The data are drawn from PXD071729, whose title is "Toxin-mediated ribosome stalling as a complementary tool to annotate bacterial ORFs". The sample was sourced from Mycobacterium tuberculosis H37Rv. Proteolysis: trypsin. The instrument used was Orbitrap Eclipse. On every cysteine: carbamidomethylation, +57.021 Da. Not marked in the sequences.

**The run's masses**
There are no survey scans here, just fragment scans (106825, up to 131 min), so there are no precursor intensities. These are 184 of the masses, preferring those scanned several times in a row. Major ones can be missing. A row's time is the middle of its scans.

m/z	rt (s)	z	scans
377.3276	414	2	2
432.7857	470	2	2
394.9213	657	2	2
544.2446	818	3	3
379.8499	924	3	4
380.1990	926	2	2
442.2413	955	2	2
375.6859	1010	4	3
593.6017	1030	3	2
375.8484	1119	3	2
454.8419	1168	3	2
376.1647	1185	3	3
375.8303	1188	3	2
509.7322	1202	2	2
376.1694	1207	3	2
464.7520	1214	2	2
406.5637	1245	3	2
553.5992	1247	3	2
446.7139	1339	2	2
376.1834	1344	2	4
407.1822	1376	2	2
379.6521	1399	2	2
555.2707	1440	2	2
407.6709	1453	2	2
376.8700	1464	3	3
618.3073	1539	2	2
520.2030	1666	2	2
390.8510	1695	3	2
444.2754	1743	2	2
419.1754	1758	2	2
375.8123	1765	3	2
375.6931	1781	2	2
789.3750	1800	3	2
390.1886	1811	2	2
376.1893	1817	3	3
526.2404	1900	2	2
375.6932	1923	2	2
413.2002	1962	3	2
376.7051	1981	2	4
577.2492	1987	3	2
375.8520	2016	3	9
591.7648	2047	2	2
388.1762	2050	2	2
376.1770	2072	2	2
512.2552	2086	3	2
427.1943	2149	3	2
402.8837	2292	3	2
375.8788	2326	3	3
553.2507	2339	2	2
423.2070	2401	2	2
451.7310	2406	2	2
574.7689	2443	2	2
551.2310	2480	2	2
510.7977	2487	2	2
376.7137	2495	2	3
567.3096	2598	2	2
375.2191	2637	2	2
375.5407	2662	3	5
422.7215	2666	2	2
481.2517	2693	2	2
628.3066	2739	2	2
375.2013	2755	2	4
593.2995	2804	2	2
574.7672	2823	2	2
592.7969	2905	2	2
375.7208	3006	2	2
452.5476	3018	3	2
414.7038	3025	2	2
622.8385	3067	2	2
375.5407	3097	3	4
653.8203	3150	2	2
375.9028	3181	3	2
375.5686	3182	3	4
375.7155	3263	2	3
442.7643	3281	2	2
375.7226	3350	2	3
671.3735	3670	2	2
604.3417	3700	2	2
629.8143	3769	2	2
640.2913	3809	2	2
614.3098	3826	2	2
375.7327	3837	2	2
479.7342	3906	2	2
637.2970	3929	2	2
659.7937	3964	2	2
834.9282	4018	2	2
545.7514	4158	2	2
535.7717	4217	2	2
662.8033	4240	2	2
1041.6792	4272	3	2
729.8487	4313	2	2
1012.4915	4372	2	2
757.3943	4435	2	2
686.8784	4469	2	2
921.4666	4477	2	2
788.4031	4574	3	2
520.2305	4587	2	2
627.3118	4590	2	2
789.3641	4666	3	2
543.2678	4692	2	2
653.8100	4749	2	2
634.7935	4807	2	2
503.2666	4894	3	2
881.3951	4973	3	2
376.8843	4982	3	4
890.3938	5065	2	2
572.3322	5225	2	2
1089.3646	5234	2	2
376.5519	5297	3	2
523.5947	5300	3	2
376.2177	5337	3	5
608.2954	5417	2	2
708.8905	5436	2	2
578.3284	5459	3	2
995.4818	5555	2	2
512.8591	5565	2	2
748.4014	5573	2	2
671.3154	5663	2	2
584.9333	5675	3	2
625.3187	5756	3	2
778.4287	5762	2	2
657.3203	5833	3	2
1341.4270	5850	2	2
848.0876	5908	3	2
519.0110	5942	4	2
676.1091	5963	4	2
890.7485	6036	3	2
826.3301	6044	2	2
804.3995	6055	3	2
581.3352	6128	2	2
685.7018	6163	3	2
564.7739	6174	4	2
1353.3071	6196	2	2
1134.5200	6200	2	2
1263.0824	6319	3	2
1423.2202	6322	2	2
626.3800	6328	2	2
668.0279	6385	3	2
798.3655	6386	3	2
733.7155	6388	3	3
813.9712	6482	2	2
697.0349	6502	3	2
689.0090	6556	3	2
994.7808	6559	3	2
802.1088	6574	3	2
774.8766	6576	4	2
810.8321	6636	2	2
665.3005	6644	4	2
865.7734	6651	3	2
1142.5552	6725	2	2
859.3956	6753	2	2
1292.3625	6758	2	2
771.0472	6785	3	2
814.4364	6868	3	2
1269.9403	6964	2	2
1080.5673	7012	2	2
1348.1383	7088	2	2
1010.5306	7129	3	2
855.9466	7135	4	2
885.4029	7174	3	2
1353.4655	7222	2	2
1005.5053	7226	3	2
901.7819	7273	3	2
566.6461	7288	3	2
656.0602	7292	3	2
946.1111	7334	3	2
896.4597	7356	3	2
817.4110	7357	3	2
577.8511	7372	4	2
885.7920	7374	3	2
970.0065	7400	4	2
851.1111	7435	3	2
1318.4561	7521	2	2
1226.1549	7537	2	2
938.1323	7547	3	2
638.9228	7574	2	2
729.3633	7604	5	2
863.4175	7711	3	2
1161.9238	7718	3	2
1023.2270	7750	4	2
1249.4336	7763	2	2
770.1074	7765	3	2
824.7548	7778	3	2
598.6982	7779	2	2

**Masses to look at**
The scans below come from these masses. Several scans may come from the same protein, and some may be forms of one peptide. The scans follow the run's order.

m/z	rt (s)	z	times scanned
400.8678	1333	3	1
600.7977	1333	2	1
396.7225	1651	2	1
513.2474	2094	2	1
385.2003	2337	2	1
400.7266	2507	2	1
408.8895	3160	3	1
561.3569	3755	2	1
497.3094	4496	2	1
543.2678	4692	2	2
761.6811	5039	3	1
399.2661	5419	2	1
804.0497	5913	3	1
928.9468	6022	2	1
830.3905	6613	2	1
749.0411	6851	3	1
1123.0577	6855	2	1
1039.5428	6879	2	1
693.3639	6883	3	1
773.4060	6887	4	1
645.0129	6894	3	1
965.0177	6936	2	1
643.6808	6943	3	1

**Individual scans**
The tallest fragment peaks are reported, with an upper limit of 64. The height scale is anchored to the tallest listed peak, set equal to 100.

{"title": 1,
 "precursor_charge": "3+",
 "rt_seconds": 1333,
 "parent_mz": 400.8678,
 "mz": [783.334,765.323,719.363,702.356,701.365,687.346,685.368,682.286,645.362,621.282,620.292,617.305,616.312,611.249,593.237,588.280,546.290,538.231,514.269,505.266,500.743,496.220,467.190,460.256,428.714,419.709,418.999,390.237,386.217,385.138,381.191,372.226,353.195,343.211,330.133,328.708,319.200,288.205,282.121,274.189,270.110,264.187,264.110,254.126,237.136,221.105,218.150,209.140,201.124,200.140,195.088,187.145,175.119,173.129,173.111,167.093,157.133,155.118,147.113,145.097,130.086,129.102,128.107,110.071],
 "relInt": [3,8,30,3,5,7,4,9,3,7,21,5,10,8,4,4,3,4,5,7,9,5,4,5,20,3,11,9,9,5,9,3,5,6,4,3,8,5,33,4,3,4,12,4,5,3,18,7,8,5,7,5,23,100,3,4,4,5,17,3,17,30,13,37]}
Ranking:
1. TVSGHVDDATAK (high, 99%)
Protein: Putative succinate-semialdehyde dehydrogenase [NADP(+)] 2 (gabD2, P9WNX7)
Peak identities:
m/z 110.07: immonium H
m/z 129.10: y1-H2O
m/z 130.09: y1-NH3
m/z 147.11: y1
m/z 167.09: GH-CO internal
m/z 173.13: a2
m/z 195.09: GH internal
m/z 200.14: y2-H2O
m/z 201.12: b2
m/z 209.14: HV-CO internal
m/z 218.15: y2
m/z 237.14: HV internal
m/z 264.11: SGH-H2O internal
m/z 282.12: SGH internal
m/z 319.20: y3
m/z 330.13: VDD internal
m/z 372.23: y4-H2O
m/z 381.19: VSGH internal
m/z 390.24: y4
m/z 419.71: y8-H2O++
m/z 428.71: y8++
m/z 467.19: HVDD internal
m/z 500.74: y10++
m/z 505.27: y5
m/z 620.29: y6
m/z 719.36: y7

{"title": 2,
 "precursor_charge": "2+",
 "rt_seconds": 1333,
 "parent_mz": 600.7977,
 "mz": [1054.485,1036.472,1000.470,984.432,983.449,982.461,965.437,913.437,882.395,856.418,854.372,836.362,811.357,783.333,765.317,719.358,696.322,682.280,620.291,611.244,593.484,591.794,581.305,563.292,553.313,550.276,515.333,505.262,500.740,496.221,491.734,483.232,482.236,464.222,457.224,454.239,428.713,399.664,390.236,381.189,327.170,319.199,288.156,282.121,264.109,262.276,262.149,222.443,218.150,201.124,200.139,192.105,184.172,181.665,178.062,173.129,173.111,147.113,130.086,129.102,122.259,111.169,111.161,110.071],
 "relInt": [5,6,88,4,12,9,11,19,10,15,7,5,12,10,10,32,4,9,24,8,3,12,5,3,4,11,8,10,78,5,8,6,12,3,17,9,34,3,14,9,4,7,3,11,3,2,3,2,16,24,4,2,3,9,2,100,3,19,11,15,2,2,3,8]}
The same neutral mass as scan 1, at another charge and at about the same time. The peaks in common include scan 1's y2, y3, y4, y5, y6, y7, y8++ and y10++.
Ranking:
1. TVSGHVDDATAK (high, 99%)
Protein: Putative succinate-semialdehyde dehydrogenase [NADP(+)] 2 (gabD2, P9WNX7)
Peak identities:
m/z 110.07: immonium H
m/z 129.10: y1-H2O
m/z 130.09: y1-NH3
m/z 147.11: y1
m/z 173.13: a2
m/z 200.14: y2-H2O
m/z 201.12: b2
m/z 218.15: y2
m/z 264.11: SGH-H2O internal
m/z 282.12: SGH internal
m/z 288.16: b3
m/z 319.20: y3
m/z 327.17: b4-H2O
m/z 381.19: VSGH internal
m/z 390.24: y4
m/z 428.71: y8++
m/z 454.24: a5
m/z 457.22: y9++
m/z 464.22: b5-H2O
m/z 482.24: b5
m/z 491.73: y10-H2O++
m/z 500.74: y10++
m/z 505.26: y5
m/z 550.28: y11++
m/z 553.31: a6
m/z 563.29: b6-H2O
m/z 581.31: b6
m/z 591.79: prec-H2O++
m/z 620.29: y6
m/z 719.36: y7
m/z 811.36: b8
m/z 856.42: y8
m/z 882.40: b9
m/z 913.44: y9
m/z 965.44: b10-H2O
m/z 982.46: y10-H2O
m/z 983.45: b10
m/z 1000.47: y10
m/z 1036.47: b11-H2O
m/z 1054.49: b11

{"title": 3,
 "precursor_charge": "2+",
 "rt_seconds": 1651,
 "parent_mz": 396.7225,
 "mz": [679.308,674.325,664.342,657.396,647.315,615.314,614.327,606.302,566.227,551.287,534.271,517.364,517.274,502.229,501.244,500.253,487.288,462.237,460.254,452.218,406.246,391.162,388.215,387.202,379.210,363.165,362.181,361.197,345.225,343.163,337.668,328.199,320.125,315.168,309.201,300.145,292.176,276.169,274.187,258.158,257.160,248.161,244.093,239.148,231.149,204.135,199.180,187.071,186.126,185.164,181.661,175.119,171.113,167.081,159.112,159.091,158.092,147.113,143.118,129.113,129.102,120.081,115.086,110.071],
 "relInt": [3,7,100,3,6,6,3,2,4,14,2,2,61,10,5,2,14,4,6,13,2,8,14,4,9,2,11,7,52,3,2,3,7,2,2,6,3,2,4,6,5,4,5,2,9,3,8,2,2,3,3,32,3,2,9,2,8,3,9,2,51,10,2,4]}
Ranking:
1. KFGDAVR (high, 99%)
Protein: Putative succinate-semialdehyde dehydrogenase [NADP(+)] 2 (gabD2, P9WNX7)
Peak identities:
m/z 120.08: immonium F
m/z 129.11: immonium R
m/z 143.12: AV-CO internal
m/z 158.09: y1-NH3
m/z 171.11: AV internal
m/z 175.12: y1
m/z 187.07: DA internal
m/z 244.09: GDA internal
m/z 257.16: y2-NH3
m/z 258.16: b2-H2O
m/z 274.19: y2
m/z 276.17: b2
m/z 320.13: FGD internal
m/z 328.20: y3-NH3
m/z 343.16: GDAV internal
m/z 345.23: y3
m/z 391.16: FGDA internal
m/z 460.25: y4
m/z 500.25: y5-NH3
m/z 501.24: b5-H2O
m/z 502.23: b5-NH3
m/z 517.27: y5
m/z 647.32: y6-NH3
m/z 664.34: y6

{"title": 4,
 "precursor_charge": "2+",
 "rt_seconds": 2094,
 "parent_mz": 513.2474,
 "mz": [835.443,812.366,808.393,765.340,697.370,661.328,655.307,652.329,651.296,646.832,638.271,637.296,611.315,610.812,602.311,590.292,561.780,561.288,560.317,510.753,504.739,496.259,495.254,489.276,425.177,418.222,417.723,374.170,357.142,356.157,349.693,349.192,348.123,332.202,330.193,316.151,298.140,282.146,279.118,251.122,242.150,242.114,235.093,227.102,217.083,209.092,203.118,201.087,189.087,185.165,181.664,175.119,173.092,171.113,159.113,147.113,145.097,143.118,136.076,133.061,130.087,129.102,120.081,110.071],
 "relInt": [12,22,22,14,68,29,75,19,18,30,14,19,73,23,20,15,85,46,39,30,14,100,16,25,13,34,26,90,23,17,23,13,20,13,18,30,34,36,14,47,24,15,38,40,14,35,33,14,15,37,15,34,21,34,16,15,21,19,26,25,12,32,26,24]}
Ranking:
1. VAAEPPSPGSN (medium, 65%)
Protein: Probable transmembrane protein FxsA (fxsA, O53495), if the peptide is right
Peak identities:
m/z 133.06: y1
m/z 143.12: a2
m/z 171.11: b2
m/z 242.11: SPG internal
m/z 242.15: b3
m/z 282.15: PPS internal
m/z 298.14: AEP internal
m/z 356.16: y4-H2O
m/z 357.14: y4-NH3
m/z 374.17: y4
m/z 504.74: prec-NH3++
m/z 637.30: y7-H2O
m/z 652.33: b7
m/z 655.31: y7

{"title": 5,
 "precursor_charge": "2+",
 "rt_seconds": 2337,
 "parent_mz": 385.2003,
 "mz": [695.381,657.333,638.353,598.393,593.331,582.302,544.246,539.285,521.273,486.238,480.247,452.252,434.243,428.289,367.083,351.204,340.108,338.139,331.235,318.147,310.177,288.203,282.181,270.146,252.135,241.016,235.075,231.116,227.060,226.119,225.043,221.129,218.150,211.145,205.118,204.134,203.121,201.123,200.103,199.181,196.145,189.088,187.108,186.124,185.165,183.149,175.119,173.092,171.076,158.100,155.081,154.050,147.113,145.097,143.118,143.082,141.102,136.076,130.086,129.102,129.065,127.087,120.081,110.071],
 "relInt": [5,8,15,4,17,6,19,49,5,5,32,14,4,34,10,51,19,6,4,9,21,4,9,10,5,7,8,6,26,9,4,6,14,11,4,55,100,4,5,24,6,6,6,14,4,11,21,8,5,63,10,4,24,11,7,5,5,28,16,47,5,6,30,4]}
Ranking:
1. MVSTFGK (high, 99%)
Protein: Probable acyl-CoA dehydrogenase FadE4 (fadE4, P96414)
Peak identities:
m/z 120.08: immonium F
m/z 129.10: y1-H2O
m/z 130.09: y1-NH3
m/z 147.11: y1
m/z 186.12: y2-H2O
m/z 187.11: y2-NH3
m/z 203.12: a2
m/z 204.13: y2
m/z 231.12: b2
m/z 270.15: y5++
m/z 318.15: b3
m/z 351.20: y3
m/z 434.24: y4-H2O
m/z 452.25: y4
m/z 521.27: y5-H2O
m/z 539.29: y5
m/z 638.35: y6

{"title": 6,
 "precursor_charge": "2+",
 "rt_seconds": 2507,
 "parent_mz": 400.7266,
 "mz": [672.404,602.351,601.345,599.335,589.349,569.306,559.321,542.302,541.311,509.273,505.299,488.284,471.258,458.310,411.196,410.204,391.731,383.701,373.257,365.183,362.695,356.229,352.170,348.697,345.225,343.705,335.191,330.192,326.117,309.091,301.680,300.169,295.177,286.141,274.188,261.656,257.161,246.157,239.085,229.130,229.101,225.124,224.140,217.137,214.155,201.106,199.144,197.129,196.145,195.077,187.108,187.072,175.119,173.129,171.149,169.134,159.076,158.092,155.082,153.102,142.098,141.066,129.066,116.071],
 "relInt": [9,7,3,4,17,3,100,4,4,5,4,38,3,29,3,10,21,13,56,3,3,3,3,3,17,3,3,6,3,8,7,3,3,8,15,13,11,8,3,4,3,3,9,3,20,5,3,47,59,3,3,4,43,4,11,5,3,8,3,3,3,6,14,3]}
Ranking:
1. NPMIVAR (high, 99%)
Protein: Putative succinate-semialdehyde dehydrogenase [NADP(+)] 2 (gabD2, P9WNX7)
Peak identities:
m/z 158.09: y1-NH3
m/z 175.12: y1
m/z 195.08: b2-NH3
m/z 229.13: y2-NH3
m/z 246.16: y2
m/z 295.18: y5++
m/z 326.12: b3-NH3
m/z 335.19: y6-NH3++
m/z 343.71: y6++
m/z 345.23: y3
m/z 458.31: y4
m/z 589.35: y5

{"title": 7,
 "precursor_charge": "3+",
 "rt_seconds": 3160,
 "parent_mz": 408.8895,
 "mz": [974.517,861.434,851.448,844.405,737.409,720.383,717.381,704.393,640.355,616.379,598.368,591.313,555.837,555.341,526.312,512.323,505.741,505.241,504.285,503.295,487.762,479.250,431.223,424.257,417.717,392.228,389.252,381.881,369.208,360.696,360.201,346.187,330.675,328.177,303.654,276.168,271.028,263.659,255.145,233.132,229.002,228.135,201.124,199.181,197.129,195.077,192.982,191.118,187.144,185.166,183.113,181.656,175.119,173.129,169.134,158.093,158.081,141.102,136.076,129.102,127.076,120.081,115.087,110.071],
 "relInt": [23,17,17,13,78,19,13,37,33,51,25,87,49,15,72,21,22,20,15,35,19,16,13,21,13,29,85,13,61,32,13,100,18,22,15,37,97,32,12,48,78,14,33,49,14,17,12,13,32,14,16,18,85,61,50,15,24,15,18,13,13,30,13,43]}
Ranking:
1. M[+15.9949]LLNPNHLTR (high, 99%)
Protein: Probable acyl-CoA dehydrogenase FadE4 (fadE4, P96414)
Peak identities:
m/z 110.07: immonium H
m/z 158.09: y1-NH3
m/z 175.12: y1
m/z 197.13: b2-CH4SO
m/z 233.13: a2
m/z 255.15: y4-NH3++
m/z 263.66: y4++
m/z 276.17: y2
m/z 360.20: y6-H2O++
m/z 360.70: y6-NH3++
m/z 369.21: y6++
m/z 389.25: y3
m/z 417.72: y7-NH3++
m/z 424.26: b4-CH4SO
m/z 526.31: y4
m/z 640.36: y5
m/z 720.38: y6-NH3
m/z 737.41: y6
m/z 851.45: y7

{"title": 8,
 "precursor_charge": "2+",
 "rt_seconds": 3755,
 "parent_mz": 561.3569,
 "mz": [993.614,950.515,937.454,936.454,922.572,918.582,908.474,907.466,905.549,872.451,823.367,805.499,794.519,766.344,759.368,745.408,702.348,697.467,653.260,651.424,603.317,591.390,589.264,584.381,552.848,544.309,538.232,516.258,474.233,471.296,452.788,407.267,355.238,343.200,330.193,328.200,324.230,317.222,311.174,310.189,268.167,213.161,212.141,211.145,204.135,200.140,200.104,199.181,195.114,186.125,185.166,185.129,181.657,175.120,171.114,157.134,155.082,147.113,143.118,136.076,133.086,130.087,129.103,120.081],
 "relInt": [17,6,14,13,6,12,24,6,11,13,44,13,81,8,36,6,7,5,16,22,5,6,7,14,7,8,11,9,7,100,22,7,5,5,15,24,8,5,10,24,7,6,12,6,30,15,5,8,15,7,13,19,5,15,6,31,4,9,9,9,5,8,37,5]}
Ranking:
1. KAQPLLPGIGK (high, 99%)
Protein: Putative succinate-semialdehyde dehydrogenase [NADP(+)] 2 (gabD2, P9WNX7)
Peak identities:
m/z 129.10: y1-H2O
m/z 130.09: y1-NH3
m/z 143.12: GI-CO internal
m/z 147.11: y1
m/z 155.08: PG internal
m/z 171.11: GI internal
m/z 186.13: y2-H2O
m/z 200.10: AQ internal
m/z 200.14: b2
m/z 204.14: y2
m/z 211.15: PL internal
m/z 268.17: LPG internal
m/z 310.19: b3-H2O
m/z 311.17: b3-NH3
m/z 317.22: y3
m/z 324.23: PLL internal
m/z 328.20: b3
m/z 471.30: y5
m/z 552.85: prec-NH3++
m/z 584.38: y6
m/z 591.39: PLLPGI internal
m/z 651.42: b6
m/z 697.47: y7
m/z 794.52: y8
m/z 805.50: b8
m/z 905.55: y9-NH3
m/z 918.58: b9
m/z 922.57: y9
m/z 993.61: y10
Probably co-isolated: ALIGLDSM[+15.9949]ER, charge 2, m/z 560.79; its peaks: y1 175.12, b2 185.13, b4 355.24, y4 538.23, y5 653.26, y6 766.34, y7 823.37, y8 936.45

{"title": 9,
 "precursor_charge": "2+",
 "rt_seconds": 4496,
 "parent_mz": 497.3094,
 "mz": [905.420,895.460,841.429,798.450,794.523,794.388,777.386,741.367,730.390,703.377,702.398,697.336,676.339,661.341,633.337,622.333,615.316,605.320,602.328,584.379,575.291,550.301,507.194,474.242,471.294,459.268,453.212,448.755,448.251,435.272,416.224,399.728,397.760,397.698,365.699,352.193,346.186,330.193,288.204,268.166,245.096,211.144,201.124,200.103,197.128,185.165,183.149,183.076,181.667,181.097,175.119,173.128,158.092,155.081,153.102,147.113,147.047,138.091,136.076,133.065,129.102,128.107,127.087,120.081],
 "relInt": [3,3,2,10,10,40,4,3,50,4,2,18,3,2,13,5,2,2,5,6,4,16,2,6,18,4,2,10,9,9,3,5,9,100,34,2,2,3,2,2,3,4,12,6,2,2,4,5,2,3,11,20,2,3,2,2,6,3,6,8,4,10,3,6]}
Compared with scan 8, this peptide measures about 128.10 Da lighter. The peaks in common include scan 8's y1, y5 and y6. Shifted by that mass: scan 8's b3 to 200.10 (b2 here).
Ranking:
1. AQPLLPGIGK (fairly high, 90%)
Protein: Putative succinate-semialdehyde dehydrogenase [NADP(+)] 2 (gabD2, P9WNX7)
Peak identities:
m/z 129.10: y1-H2O
m/z 147.11: y1
m/z 183.08: b2-NH3
m/z 200.10: b2
m/z 397.76: y8++
m/z 471.29: y5
m/z 584.38: y6
Probably co-isolated: VTPM[+15.9949]DFLR, charge 2, m/z 497.76; its peaks: y1 175.12, b2 201.12, y2 288.20, y3 435.27, y4 550.30, y5 697.34, y6 794.39

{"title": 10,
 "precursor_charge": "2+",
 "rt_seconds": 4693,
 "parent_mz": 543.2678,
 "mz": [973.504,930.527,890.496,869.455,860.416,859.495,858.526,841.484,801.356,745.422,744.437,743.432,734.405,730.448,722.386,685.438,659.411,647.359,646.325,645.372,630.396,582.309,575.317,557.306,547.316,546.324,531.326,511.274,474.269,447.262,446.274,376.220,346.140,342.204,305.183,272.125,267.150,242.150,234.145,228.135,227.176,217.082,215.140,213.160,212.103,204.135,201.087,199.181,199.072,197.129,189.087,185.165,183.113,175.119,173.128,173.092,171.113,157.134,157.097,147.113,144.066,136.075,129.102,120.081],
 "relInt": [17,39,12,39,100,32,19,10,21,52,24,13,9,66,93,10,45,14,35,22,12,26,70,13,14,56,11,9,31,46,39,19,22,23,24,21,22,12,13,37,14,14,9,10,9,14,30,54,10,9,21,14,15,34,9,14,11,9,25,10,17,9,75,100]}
Ranking:
1. DTFFETVAR (high, 99%)
Protein: Probable acyl-CoA dehydrogenase FadE4 (fadE4, P96414)
Peak identities:
m/z 120.08: immonium F
m/z 175.12: y1
m/z 189.09: a2
m/z 199.07: b2-H2O
m/z 217.08: b2
m/z 346.14: b3-H2O
m/z 446.27: y4
m/z 557.31: y5-H2O
m/z 575.32: y5
m/z 722.39: y6
m/z 869.46: y7
Probably co-isolated: GVAEAIVAATGK, charge 2, m/z 543.81; its peaks: y1 147.11, b2 157.10, y2 204.14, b3 228.14, y3 305.18, y4 376.22, y6 546.32, y7 659.41, y8 730.45, y9 859.50, y10 930.53

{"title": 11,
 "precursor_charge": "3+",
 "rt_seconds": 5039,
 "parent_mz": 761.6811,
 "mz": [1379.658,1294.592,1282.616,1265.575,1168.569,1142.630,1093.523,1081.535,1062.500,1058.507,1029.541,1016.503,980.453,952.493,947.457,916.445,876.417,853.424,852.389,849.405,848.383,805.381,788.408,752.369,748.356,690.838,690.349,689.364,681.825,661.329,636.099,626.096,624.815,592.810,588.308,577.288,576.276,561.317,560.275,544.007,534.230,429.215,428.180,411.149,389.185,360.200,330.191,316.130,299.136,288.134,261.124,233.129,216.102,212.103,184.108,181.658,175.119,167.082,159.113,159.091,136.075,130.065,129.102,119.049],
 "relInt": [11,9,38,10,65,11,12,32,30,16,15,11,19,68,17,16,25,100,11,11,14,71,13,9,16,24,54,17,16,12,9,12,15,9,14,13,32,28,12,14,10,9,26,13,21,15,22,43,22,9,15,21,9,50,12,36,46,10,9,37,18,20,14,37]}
Ranking:
1. ANDTDYGLNASVWAGSTAEGQR (fairly high, 90%)
Protein: Putative succinate-semialdehyde dehydrogenase [NADP(+)] 2 (gabD2, P9WNX7)
Peak identities:
m/z 136.08: immonium Y
m/z 159.09: immonium W
m/z 175.12: y1
m/z 360.20: y3
m/z 560.28: y5
m/z 661.33: y6
m/z 748.36: y7
m/z 805.38: y8
m/z 876.42: y9
m/z 1062.50: y10
Probably co-isolated: AAPNSEVYECLIR, charge 2, m/z 761.37; its peaks: y4 561.32, y6 853.42, y7 952.49, y8 1081.54, y9 1168.57, y10 1282.62, y11 1379.66

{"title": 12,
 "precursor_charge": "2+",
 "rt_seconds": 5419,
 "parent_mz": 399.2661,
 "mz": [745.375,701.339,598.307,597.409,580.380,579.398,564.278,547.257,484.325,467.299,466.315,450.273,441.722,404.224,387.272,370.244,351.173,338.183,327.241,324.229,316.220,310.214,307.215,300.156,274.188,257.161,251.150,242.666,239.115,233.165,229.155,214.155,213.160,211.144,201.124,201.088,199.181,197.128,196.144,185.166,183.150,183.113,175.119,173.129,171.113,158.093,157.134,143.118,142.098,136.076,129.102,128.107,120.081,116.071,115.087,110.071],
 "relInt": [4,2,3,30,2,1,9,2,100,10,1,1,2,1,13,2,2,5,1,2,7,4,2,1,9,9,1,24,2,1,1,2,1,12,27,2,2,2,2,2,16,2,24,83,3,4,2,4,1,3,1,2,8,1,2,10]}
Ranking:
1. SLLPIVR (high, 99%)
Protein: Putative succinate-semialdehyde dehydrogenase [NADP(+)] 2 (gabD2, P9WNX7)
Peak identities:
m/z 158.09: y1-NH3
m/z 173.13: a2
m/z 175.12: y1
m/z 183.11: b2-H2O
m/z 183.15: LP-CO internal
m/z 185.17: IV-CO internal
m/z 201.12: b2
m/z 211.14: LP internal
m/z 213.16: IV internal
m/z 242.67: y4++
m/z 257.16: y2-NH3
m/z 274.19: y2
m/z 310.21: PIV internal
m/z 324.23: LLP internal
m/z 370.24: y3-NH3
m/z 387.27: y3
m/z 466.32: y4-H2O
m/z 467.30: y4-NH3
m/z 484.33: y4
m/z 580.38: y5-NH3
m/z 597.41: y5

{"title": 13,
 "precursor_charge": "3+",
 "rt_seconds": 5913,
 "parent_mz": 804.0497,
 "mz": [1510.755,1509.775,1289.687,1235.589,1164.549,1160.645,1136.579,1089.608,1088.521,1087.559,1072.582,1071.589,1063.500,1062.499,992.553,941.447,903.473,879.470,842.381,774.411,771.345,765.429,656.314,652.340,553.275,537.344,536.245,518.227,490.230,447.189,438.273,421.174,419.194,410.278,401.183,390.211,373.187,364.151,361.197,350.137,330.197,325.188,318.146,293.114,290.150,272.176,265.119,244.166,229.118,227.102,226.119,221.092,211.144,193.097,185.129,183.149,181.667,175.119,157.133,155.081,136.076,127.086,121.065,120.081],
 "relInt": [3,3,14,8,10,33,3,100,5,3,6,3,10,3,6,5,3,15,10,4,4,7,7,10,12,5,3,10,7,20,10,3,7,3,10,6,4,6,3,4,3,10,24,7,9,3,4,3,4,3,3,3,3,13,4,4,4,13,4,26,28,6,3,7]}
Ranking:
1. IAGTPESQEYVFFVADSQHER (fairly high, 90%)
Protein: Probable acyl-CoA dehydrogenase FadE4 (fadE4, P96414)
Peak identities:
m/z 120.08: immonium F
m/z 136.08: immonium Y
m/z 157.13: a2
m/z 175.12: y1
m/z 185.13: b2
m/z 325.19: b4-H2O
m/z 536.25: y9-NH3++
m/z 656.31: b7
m/z 771.35: y6
m/z 842.38: y7
m/z 941.45: y8
m/z 1088.52: y9
m/z 1235.59: y10

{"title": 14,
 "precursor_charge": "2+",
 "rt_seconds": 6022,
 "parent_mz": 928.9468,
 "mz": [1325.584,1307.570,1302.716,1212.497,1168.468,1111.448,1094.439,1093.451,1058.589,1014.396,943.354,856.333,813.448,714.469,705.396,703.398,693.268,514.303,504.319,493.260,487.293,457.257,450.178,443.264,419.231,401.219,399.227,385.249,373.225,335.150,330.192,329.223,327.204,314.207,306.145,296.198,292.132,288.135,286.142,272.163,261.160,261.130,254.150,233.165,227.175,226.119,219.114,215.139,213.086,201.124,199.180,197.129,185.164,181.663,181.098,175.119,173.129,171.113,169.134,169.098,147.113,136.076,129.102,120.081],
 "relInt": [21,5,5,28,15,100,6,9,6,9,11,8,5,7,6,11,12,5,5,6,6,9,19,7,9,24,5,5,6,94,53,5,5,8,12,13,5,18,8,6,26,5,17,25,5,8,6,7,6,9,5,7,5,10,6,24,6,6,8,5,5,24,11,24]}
Ranking:
1. IFASLLTPASYGADDCR (high, 99%)
Protein: Probable acyl-CoA dehydrogenase FadE4 (fadE4, P96414)
Peak identities:
m/z 120.08: immonium F
m/z 136.08: immonium Y
m/z 169.10: PA internal
m/z 173.13: SL-CO internal
m/z 175.12: y1
m/z 197.13: LT-H2O internal
m/z 199.18: LL-CO internal
m/z 201.12: SL internal
m/z 215.14: LT internal
m/z 219.11: FA internal
m/z 227.18: LL internal
m/z 233.17: a2
m/z 254.15: ASL-H2O internal
m/z 261.16: b2
m/z 272.16: ASL internal
m/z 288.14: FAS-H2O internal
m/z 292.13: YGA internal
m/z 296.20: SLL-H2O internal
m/z 306.15: FAS internal
m/z 314.21: SLL internal
m/z 335.15: y2
m/z 401.22: b4-H2O
m/z 419.23: b4
m/z 450.18: y3
m/z 514.30: b5-H2O
m/z 693.27: y6
m/z 856.33: y7
m/z 943.35: y8
m/z 1014.40: y9
m/z 1111.45: y10
m/z 1212.50: y11
m/z 1307.57: y12-H2O
m/z 1325.58: y12

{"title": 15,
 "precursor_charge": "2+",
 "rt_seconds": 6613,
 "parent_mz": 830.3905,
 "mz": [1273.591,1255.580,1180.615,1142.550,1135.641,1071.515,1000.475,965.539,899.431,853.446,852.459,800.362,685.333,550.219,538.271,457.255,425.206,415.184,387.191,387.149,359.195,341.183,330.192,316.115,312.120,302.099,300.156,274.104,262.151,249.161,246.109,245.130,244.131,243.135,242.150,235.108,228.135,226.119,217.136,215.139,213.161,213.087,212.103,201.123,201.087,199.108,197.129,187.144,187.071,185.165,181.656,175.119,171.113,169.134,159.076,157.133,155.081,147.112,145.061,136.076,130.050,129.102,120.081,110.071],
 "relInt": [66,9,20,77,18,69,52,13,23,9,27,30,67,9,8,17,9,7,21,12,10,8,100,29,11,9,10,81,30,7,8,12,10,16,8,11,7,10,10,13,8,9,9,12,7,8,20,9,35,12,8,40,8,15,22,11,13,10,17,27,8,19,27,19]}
Ranking:
1. SGEIMAATVDFFESR (high, 99%)
Protein: Probable acyl-CoA dehydrogenase FadE4 (fadE4, P96414)
Peak identities:
m/z 120.08: immonium F
m/z 145.06: b2
m/z 159.08: GE-CO internal
m/z 175.12: y1
m/z 187.07: GE internal
m/z 201.12: TV internal
m/z 215.14: EI-CO internal
m/z 217.14: IM-CO internal
m/z 226.12: AAT-H2O internal
m/z 243.14: EI internal
m/z 244.13: AAT internal
m/z 245.13: IM internal
m/z 246.11: a3
m/z 262.15: y2
m/z 274.10: b3
m/z 300.16: GEI internal
m/z 359.20: a4
m/z 387.19: b4
m/z 538.27: y4
m/z 685.33: y5
m/z 800.36: y6
m/z 899.43: y7
m/z 1000.48: y8
m/z 1071.52: y9
m/z 1142.55: y10
m/z 1255.58: y11-H2O
m/z 1273.59: y11

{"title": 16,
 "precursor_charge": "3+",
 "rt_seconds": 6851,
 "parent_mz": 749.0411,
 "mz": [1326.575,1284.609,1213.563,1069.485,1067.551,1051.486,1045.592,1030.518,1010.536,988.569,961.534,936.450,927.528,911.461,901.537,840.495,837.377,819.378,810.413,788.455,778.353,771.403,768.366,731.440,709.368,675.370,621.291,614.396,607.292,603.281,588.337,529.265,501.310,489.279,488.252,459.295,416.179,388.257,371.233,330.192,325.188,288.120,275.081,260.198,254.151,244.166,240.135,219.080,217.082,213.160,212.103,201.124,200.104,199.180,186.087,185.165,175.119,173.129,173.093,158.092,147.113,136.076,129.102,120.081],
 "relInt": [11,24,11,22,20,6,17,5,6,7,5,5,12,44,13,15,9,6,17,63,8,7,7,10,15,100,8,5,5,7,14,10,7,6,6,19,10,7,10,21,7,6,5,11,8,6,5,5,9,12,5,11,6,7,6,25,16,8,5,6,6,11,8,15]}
Ranking:
1. LGTAYDFSVDMGSLISEAQLK (high, 99%)
Protein: Putative succinate-semialdehyde dehydrogenase [NADP(+)] 2 (gabD2, P9WNX7)
Peak identities:
m/z 120.08: immonium F
m/z 129.10: y1-H2O
m/z 136.08: immonium Y
m/z 147.11: y1
m/z 173.09: TA internal
m/z 173.13: SL-CO internal
m/z 200.10: AQ internal
m/z 201.12: SL internal
m/z 217.08: SE internal
m/z 244.17: a3
m/z 254.15: b3-H2O
m/z 260.20: y2
m/z 288.12: SEA internal
m/z 325.19: b4-H2O
m/z 371.23: y3-NH3
m/z 388.26: y3
m/z 416.18: SEAQ internal
m/z 459.30: y4
m/z 488.25: b5-H2O
m/z 588.34: y5
m/z 603.28: b6-H2O
m/z 621.29: b6
m/z 675.37: y6
m/z 768.37: b7
m/z 788.46: y7
m/z 837.38: b8-H2O
m/z 901.54: y8
m/z 936.45: b9-H2O
m/z 988.57: y9
m/z 1045.59: y10
m/z 1051.49: b10-H2O
m/z 1069.49: b10
m/z 1326.58: b13-H2O

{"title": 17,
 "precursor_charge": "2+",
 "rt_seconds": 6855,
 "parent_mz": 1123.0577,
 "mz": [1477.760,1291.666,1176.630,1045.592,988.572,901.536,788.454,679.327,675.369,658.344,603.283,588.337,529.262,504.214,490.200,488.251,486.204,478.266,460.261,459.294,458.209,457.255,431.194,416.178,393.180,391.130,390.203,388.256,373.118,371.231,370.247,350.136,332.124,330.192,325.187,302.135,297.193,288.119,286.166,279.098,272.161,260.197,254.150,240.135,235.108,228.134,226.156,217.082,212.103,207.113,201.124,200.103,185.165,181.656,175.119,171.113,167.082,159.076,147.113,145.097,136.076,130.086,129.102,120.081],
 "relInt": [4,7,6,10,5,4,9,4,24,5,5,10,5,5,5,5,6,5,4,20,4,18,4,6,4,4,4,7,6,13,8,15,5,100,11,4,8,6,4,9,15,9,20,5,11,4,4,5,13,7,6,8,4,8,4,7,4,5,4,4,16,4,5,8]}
The same neutral mass as scan 16, at another charge and at about the same time. Shared peaks include scan 16's y3, y4, y5, y6, y7, y8, y9 and y10.
Ranking:
1. LGTAYDFSVDMGSLISEAQLK (high, 99%)
Protein: Putative succinate-semialdehyde dehydrogenase [NADP(+)] 2 (gabD2, P9WNX7)
Peak identities:
m/z 120.08: immonium F
m/z 129.10: y1-H2O
m/z 130.09: y1-NH3
m/z 136.08: immonium Y
m/z 147.11: y1
m/z 159.08: GT internal
m/z 171.11: b2
m/z 200.10: AQ internal
m/z 201.12: SL internal
m/z 207.11: AY-CO internal
m/z 217.08: SE internal
m/z 235.11: AY internal
m/z 254.15: b3-H2O
m/z 260.20: y2
m/z 272.16: b3
m/z 279.10: YD internal
m/z 288.12: SEA internal
m/z 302.14: SVD internal
m/z 325.19: b4-H2O
m/z 350.14: AYD internal
m/z 370.25: y3-H2O
m/z 371.23: y3-NH3
m/z 388.26: y3
m/z 391.13: DMGS internal
m/z 393.18: GTAY internal
m/z 416.18: SEAQ internal
m/z 459.29: y4
m/z 488.25: b5-H2O
m/z 588.34: y5
m/z 603.28: b6-H2O
m/z 658.34: y6-NH3
m/z 675.37: y6
m/z 788.45: y7
m/z 901.54: y8
m/z 988.57: y9
m/z 1045.59: y10
m/z 1176.63: y11
m/z 1291.67: y12
m/z 1477.76: y14

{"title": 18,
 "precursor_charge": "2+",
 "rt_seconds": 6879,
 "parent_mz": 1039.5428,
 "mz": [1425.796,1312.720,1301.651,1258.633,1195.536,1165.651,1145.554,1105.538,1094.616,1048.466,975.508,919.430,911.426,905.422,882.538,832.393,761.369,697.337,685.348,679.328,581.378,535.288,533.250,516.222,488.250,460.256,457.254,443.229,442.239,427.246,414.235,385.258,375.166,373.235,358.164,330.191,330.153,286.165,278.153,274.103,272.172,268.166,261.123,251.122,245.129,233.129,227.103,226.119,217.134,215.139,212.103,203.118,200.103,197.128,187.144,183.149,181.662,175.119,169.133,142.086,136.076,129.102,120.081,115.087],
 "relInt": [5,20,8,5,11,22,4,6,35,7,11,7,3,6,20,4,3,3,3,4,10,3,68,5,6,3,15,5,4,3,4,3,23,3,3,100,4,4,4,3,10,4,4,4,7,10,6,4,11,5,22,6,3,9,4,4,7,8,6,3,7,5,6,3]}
Ranking:
1. FMPNYLFAPDSTLPVIPR (high, 99%)
Protein: Probable acyl-CoA dehydrogenase FadE4 (fadE4, P96414)
Peak identities:
m/z 120.08: immonium F
m/z 136.08: immonium Y
m/z 175.12: y1
m/z 251.12: a2
m/z 272.17: y2
m/z 358.16: b3-H2O
m/z 375.17: PNY internal
m/z 385.26: y3
m/z 488.25: PNYL internal
m/z 581.38: y5
m/z 882.54: y8
m/z 1094.62: y10
m/z 1165.65: y11
m/z 1312.72: y12
m/z 1425.80: y13
Probably co-isolated: SGEPFPYPVTVGYMYIMK, charge 2, m/z 1040.00; its peaks: b3 274.10, y2 278.15, y7 905.42, y9 1105.54, y11 1301.65

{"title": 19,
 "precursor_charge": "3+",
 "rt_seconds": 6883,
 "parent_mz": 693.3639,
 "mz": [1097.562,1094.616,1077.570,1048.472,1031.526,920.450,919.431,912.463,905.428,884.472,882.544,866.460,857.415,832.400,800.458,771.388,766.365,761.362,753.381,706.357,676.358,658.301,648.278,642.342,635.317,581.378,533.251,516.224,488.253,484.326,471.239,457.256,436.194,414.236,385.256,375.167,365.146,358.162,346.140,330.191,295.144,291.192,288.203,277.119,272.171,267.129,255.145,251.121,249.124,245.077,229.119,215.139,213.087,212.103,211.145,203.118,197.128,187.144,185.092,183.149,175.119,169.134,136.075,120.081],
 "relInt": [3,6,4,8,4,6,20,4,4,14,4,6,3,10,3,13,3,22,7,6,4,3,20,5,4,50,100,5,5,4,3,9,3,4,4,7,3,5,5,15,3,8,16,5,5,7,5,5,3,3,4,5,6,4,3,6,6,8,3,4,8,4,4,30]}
The same neutral mass as scan 18, at another charge and at about the same time. The peaks in common include that scan's y1, y2, y3, y5, y8 and y10.
Ranking:
1. FMPNYLFAPDSTLPVIPR (fairly high, 90%)
Protein: Probable acyl-CoA dehydrogenase FadE4 (fadE4, P96414)
Peak identities:
m/z 120.08: immonium F
m/z 136.08: immonium Y
m/z 175.12: y1
m/z 251.12: a2
m/z 255.15: y2-NH3
m/z 272.17: y2
m/z 291.19: y5++
m/z 358.16: b3-H2O
m/z 375.17: PNY internal
m/z 385.26: y3
m/z 484.33: y4
m/z 488.25: PNYL internal
m/z 581.38: y5
m/z 635.32: PNYLF internal
m/z 706.36: PNYLFA internal
m/z 766.37: b6
m/z 882.54: y8
m/z 1094.62: y10

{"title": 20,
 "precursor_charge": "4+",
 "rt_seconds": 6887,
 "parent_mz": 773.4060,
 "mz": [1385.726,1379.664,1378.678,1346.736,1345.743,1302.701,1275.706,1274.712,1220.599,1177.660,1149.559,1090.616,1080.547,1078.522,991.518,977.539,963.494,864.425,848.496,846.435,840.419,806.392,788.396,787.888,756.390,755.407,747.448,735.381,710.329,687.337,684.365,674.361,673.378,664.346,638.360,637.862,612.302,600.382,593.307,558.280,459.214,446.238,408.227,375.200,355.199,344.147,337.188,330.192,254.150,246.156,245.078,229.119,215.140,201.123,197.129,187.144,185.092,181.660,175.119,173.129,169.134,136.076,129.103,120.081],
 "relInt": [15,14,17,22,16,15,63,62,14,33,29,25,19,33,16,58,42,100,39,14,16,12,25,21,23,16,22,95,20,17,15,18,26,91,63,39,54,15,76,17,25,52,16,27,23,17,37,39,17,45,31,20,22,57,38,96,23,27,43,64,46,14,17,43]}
Ranking:
1. TIDEVFTGKPLTTIPVGTAADVEAAFAEAR (high, 99%)
Protein: Putative succinate-semialdehyde dehydrogenase [NADP(+)] 2 (gabD2, P9WNX7)
Peak identities:
m/z 120.08: immonium F
m/z 175.12: y1
m/z 187.14: a2
m/z 197.13: b2-H2O
m/z 201.12: ID-CO internal
m/z 215.14: b2
m/z 229.12: ID internal
m/z 245.08: DE internal
m/z 246.16: y2
m/z 254.15: PVG internal
m/z 344.15: DEV internal
m/z 355.20: PVGT internal
m/z 375.20: y3
m/z 446.24: y4
m/z 459.21: b4
m/z 558.28: b5
m/z 593.31: y5
m/z 664.35: y6
m/z 687.34: b6-H2O
m/z 735.38: y7
m/z 806.39: b7
m/z 864.43: y8
m/z 963.49: y9
m/z 991.52: b9
m/z 1078.52: y10
m/z 1149.56: y11
m/z 1220.60: y12
m/z 1274.71: a12
m/z 1275.71: a12 iso1
m/z 1302.70: b12
m/z 1378.68: y14
m/z 1385.73: b13-H2O

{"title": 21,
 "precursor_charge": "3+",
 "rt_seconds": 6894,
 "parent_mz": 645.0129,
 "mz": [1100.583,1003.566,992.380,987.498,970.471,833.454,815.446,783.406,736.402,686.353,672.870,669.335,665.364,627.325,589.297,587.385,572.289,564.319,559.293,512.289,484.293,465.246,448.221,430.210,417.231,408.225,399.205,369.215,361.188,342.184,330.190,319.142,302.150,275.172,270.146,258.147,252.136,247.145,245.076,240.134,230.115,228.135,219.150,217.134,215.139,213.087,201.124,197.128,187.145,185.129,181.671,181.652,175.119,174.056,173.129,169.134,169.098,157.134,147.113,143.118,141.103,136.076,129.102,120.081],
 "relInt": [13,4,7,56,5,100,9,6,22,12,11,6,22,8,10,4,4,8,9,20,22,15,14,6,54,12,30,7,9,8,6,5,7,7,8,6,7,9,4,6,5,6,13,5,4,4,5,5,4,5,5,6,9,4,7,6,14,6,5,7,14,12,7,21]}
Ranking:
1. VFNLDPPFGIPATVW[+3.9949]QK (fairly high, 90%)
Protein: Putative succinate-semialdehyde dehydrogenase [NADP(+)] 2 (gabD2, P9WNX7)
Peak identities:
m/z 120.08: immonium F
m/z 129.10: y1-H2O
m/z 141.10: PA-CO internal
m/z 147.11: y1
m/z 169.10: PA internal
m/z 173.13: TV-CO internal
m/z 201.12: TV internal
m/z 213.09: DP internal
m/z 219.15: a2
m/z 228.14: NL internal
m/z 247.15: b2
m/z 252.14: PAT-H2O internal
m/z 258.15: y2-NH3
m/z 270.15: PAT internal
m/z 275.17: y2
m/z 302.15: PFG internal
m/z 319.14: W[+3.9949]Q internal
m/z 342.18: PPF internal
m/z 361.19: b3
m/z 369.22: PATV internal
m/z 399.21: PPFG internal
m/z 408.23: y7-H2O++
m/z 417.23: y7++
m/z 448.22: y3-NH3
m/z 465.25: y3
m/z 512.29: PPFGI internal
m/z 559.29: PATVW[+3.9949] internal
m/z 564.32: y4
m/z 589.30: b5
m/z 665.36: y5
m/z 672.87: y12++
m/z 686.35: b6
m/z 736.40: y6
m/z 783.41: b7
m/z 815.45: y7-H2O
m/z 833.45: y7
m/z 970.47: b9-NH3
m/z 987.50: b9
m/z 1003.57: y9
m/z 1100.58: b10

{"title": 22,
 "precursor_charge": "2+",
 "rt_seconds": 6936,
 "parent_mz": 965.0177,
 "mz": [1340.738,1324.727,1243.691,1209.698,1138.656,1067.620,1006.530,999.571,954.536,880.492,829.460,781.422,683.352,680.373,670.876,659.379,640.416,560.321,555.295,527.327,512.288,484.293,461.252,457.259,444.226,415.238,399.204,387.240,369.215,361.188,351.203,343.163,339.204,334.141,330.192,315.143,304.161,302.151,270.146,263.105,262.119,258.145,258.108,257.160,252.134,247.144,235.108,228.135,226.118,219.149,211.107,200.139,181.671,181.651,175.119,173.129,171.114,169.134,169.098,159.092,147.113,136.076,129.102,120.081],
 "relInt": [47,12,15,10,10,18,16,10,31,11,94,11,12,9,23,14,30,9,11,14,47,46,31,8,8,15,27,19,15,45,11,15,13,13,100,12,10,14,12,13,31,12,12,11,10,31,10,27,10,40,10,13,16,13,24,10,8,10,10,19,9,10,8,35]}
Compared with scan 21, this peptide measures about 4.00 Da lighter. Shared peaks include that scan's b2, b3 and y1. Shifted by that mass, divided by the ion's charge: that scan's y3 to 461.25, y4 to 560.32, y7 to 829.46, y9 to 999.57, y12++ to 670.88.
Ranking:
1. VFNLDPPFGIPATVWQK (high, 99%)
Protein: Putative succinate-semialdehyde dehydrogenase [NADP(+)] 2 (gabD2, P9WNX7)
Peak identities:
m/z 120.08: immonium F
m/z 129.10: y1-H2O
m/z 147.11: y1
m/z 159.09: immonium W
m/z 219.15: a2
m/z 247.14: b2
m/z 252.13: PAT-H2O internal
m/z 257.16: y2-H2O
m/z 258.15: y2-NH3
m/z 270.15: PAT internal
m/z 302.15: PFG internal
m/z 339.20: GIPA internal
m/z 343.16: NLD internal
m/z 361.19: b3
m/z 369.22: PATV internal
m/z 399.20: PPFG internal
m/z 415.24: PFGI internal
m/z 444.23: y3-NH3
m/z 461.25: y3
m/z 512.29: PPFGI internal
m/z 555.30: PATVW internal
m/z 560.32: y4
m/z 670.88: y12++
m/z 683.35: PATVWQ internal
m/z 829.46: y7
m/z 999.57: y9
m/z 1243.69: y11
m/z 1340.74: y12

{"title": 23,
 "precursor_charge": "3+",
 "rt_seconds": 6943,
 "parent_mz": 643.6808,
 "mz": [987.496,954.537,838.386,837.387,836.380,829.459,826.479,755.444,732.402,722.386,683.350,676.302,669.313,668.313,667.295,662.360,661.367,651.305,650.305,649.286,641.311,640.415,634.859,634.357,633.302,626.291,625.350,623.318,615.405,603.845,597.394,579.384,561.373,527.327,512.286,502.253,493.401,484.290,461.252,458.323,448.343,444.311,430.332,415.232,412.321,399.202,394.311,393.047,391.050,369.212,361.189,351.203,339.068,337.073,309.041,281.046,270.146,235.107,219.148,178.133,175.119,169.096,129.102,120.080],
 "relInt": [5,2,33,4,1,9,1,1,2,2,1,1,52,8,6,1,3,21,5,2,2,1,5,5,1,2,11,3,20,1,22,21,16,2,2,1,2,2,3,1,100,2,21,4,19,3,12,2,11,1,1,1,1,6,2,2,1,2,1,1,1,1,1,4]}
Same neutral mass as scan 22, at another charge and at about the same time. The peaks in common include that scan's b3, y3 and y7.
Ranking:
1. VFNLDPPFGIPATVWQK (fairly high, 90%)
Protein: Putative succinate-semialdehyde dehydrogenase [NADP(+)] 2 (gabD2, P9WNX7)
Peak identities:
m/z 120.08: immonium F
m/z 129.10: y1-H2O
m/z 219.15: a2
m/z 361.19: b3
m/z 415.23: y7++
m/z 461.25: y3
m/z 661.37: y5
m/z 662.36: y12-NH3++
m/z 732.40: y6
m/z 829.46: y7
m/z 987.50: b9

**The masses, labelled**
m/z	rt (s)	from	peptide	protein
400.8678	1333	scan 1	TVSGHVDDATAK	gabD2
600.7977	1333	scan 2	TVSGHVDDATAK	gabD2
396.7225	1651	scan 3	KFGDAVR	gabD2
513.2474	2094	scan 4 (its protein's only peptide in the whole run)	VAAEPPSPGSN (uncertain)	fxsA, if the peptide is right (rests on one peptide)
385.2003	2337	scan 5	MVSTFGK	fadE4
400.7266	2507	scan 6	NPMIVAR	gabD2
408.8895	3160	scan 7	M[+15.9949]LLNPNHLTR	fadE4
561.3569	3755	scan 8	KAQPLLPGIGK	gabD2
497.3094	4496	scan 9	AQPLLPGIGK	gabD2
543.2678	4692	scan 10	DTFFETVAR	fadE4
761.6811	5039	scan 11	ANDTDYGLNASVWAGSTAEGQR	gabD2
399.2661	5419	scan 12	SLLPIVR	gabD2
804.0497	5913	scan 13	IAGTPESQEYVFFVADSQHER	fadE4
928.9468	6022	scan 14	IFASLLTPASYGADDCR	fadE4
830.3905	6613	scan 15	SGEIMAATVDFFESR	fadE4
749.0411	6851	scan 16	LGTAYDFSVDMGSLISEAQLK	gabD2
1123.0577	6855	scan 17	LGTAYDFSVDMGSLISEAQLK	gabD2
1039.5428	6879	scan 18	FMPNYLFAPDSTLPVIPR	fadE4
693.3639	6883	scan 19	FMPNYLFAPDSTLPVIPR	fadE4
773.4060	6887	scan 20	TIDEVFTGKPLTTIPVGTAADVEAAFAEAR	gabD2
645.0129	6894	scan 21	VFNLDPPFGIPATVW[+3.9949]QK	gabD2
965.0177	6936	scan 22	VFNLDPPFGIPATVWQK	gabD2
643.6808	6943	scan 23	VFNLDPPFGIPATVWQK	gabD2

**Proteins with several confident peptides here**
- Scans 1, 2, 3, 6, 8, 9, 11, 12, 16, 17, 20, 21, 22 and 23: 10 peptides of Putative succinate-semialdehyde dehydrogenase [NADP(+)] 2 (gabD2, P9WNX7). These scans cover residues 28-57, 130-140, 259-265, 307-313, 317-349, 407-428 and 486-509 of its 518 residues.
- Scans 5, 7, 10, 13, 14, 15, 18 and 19: 7 peptides of Probable acyl-CoA dehydrogenase FadE4 (fadE4, P96414). These scans cover residues 1-10, 17-31, 58-74, 174-201, 356-364 and 386-403 of its 568 residues.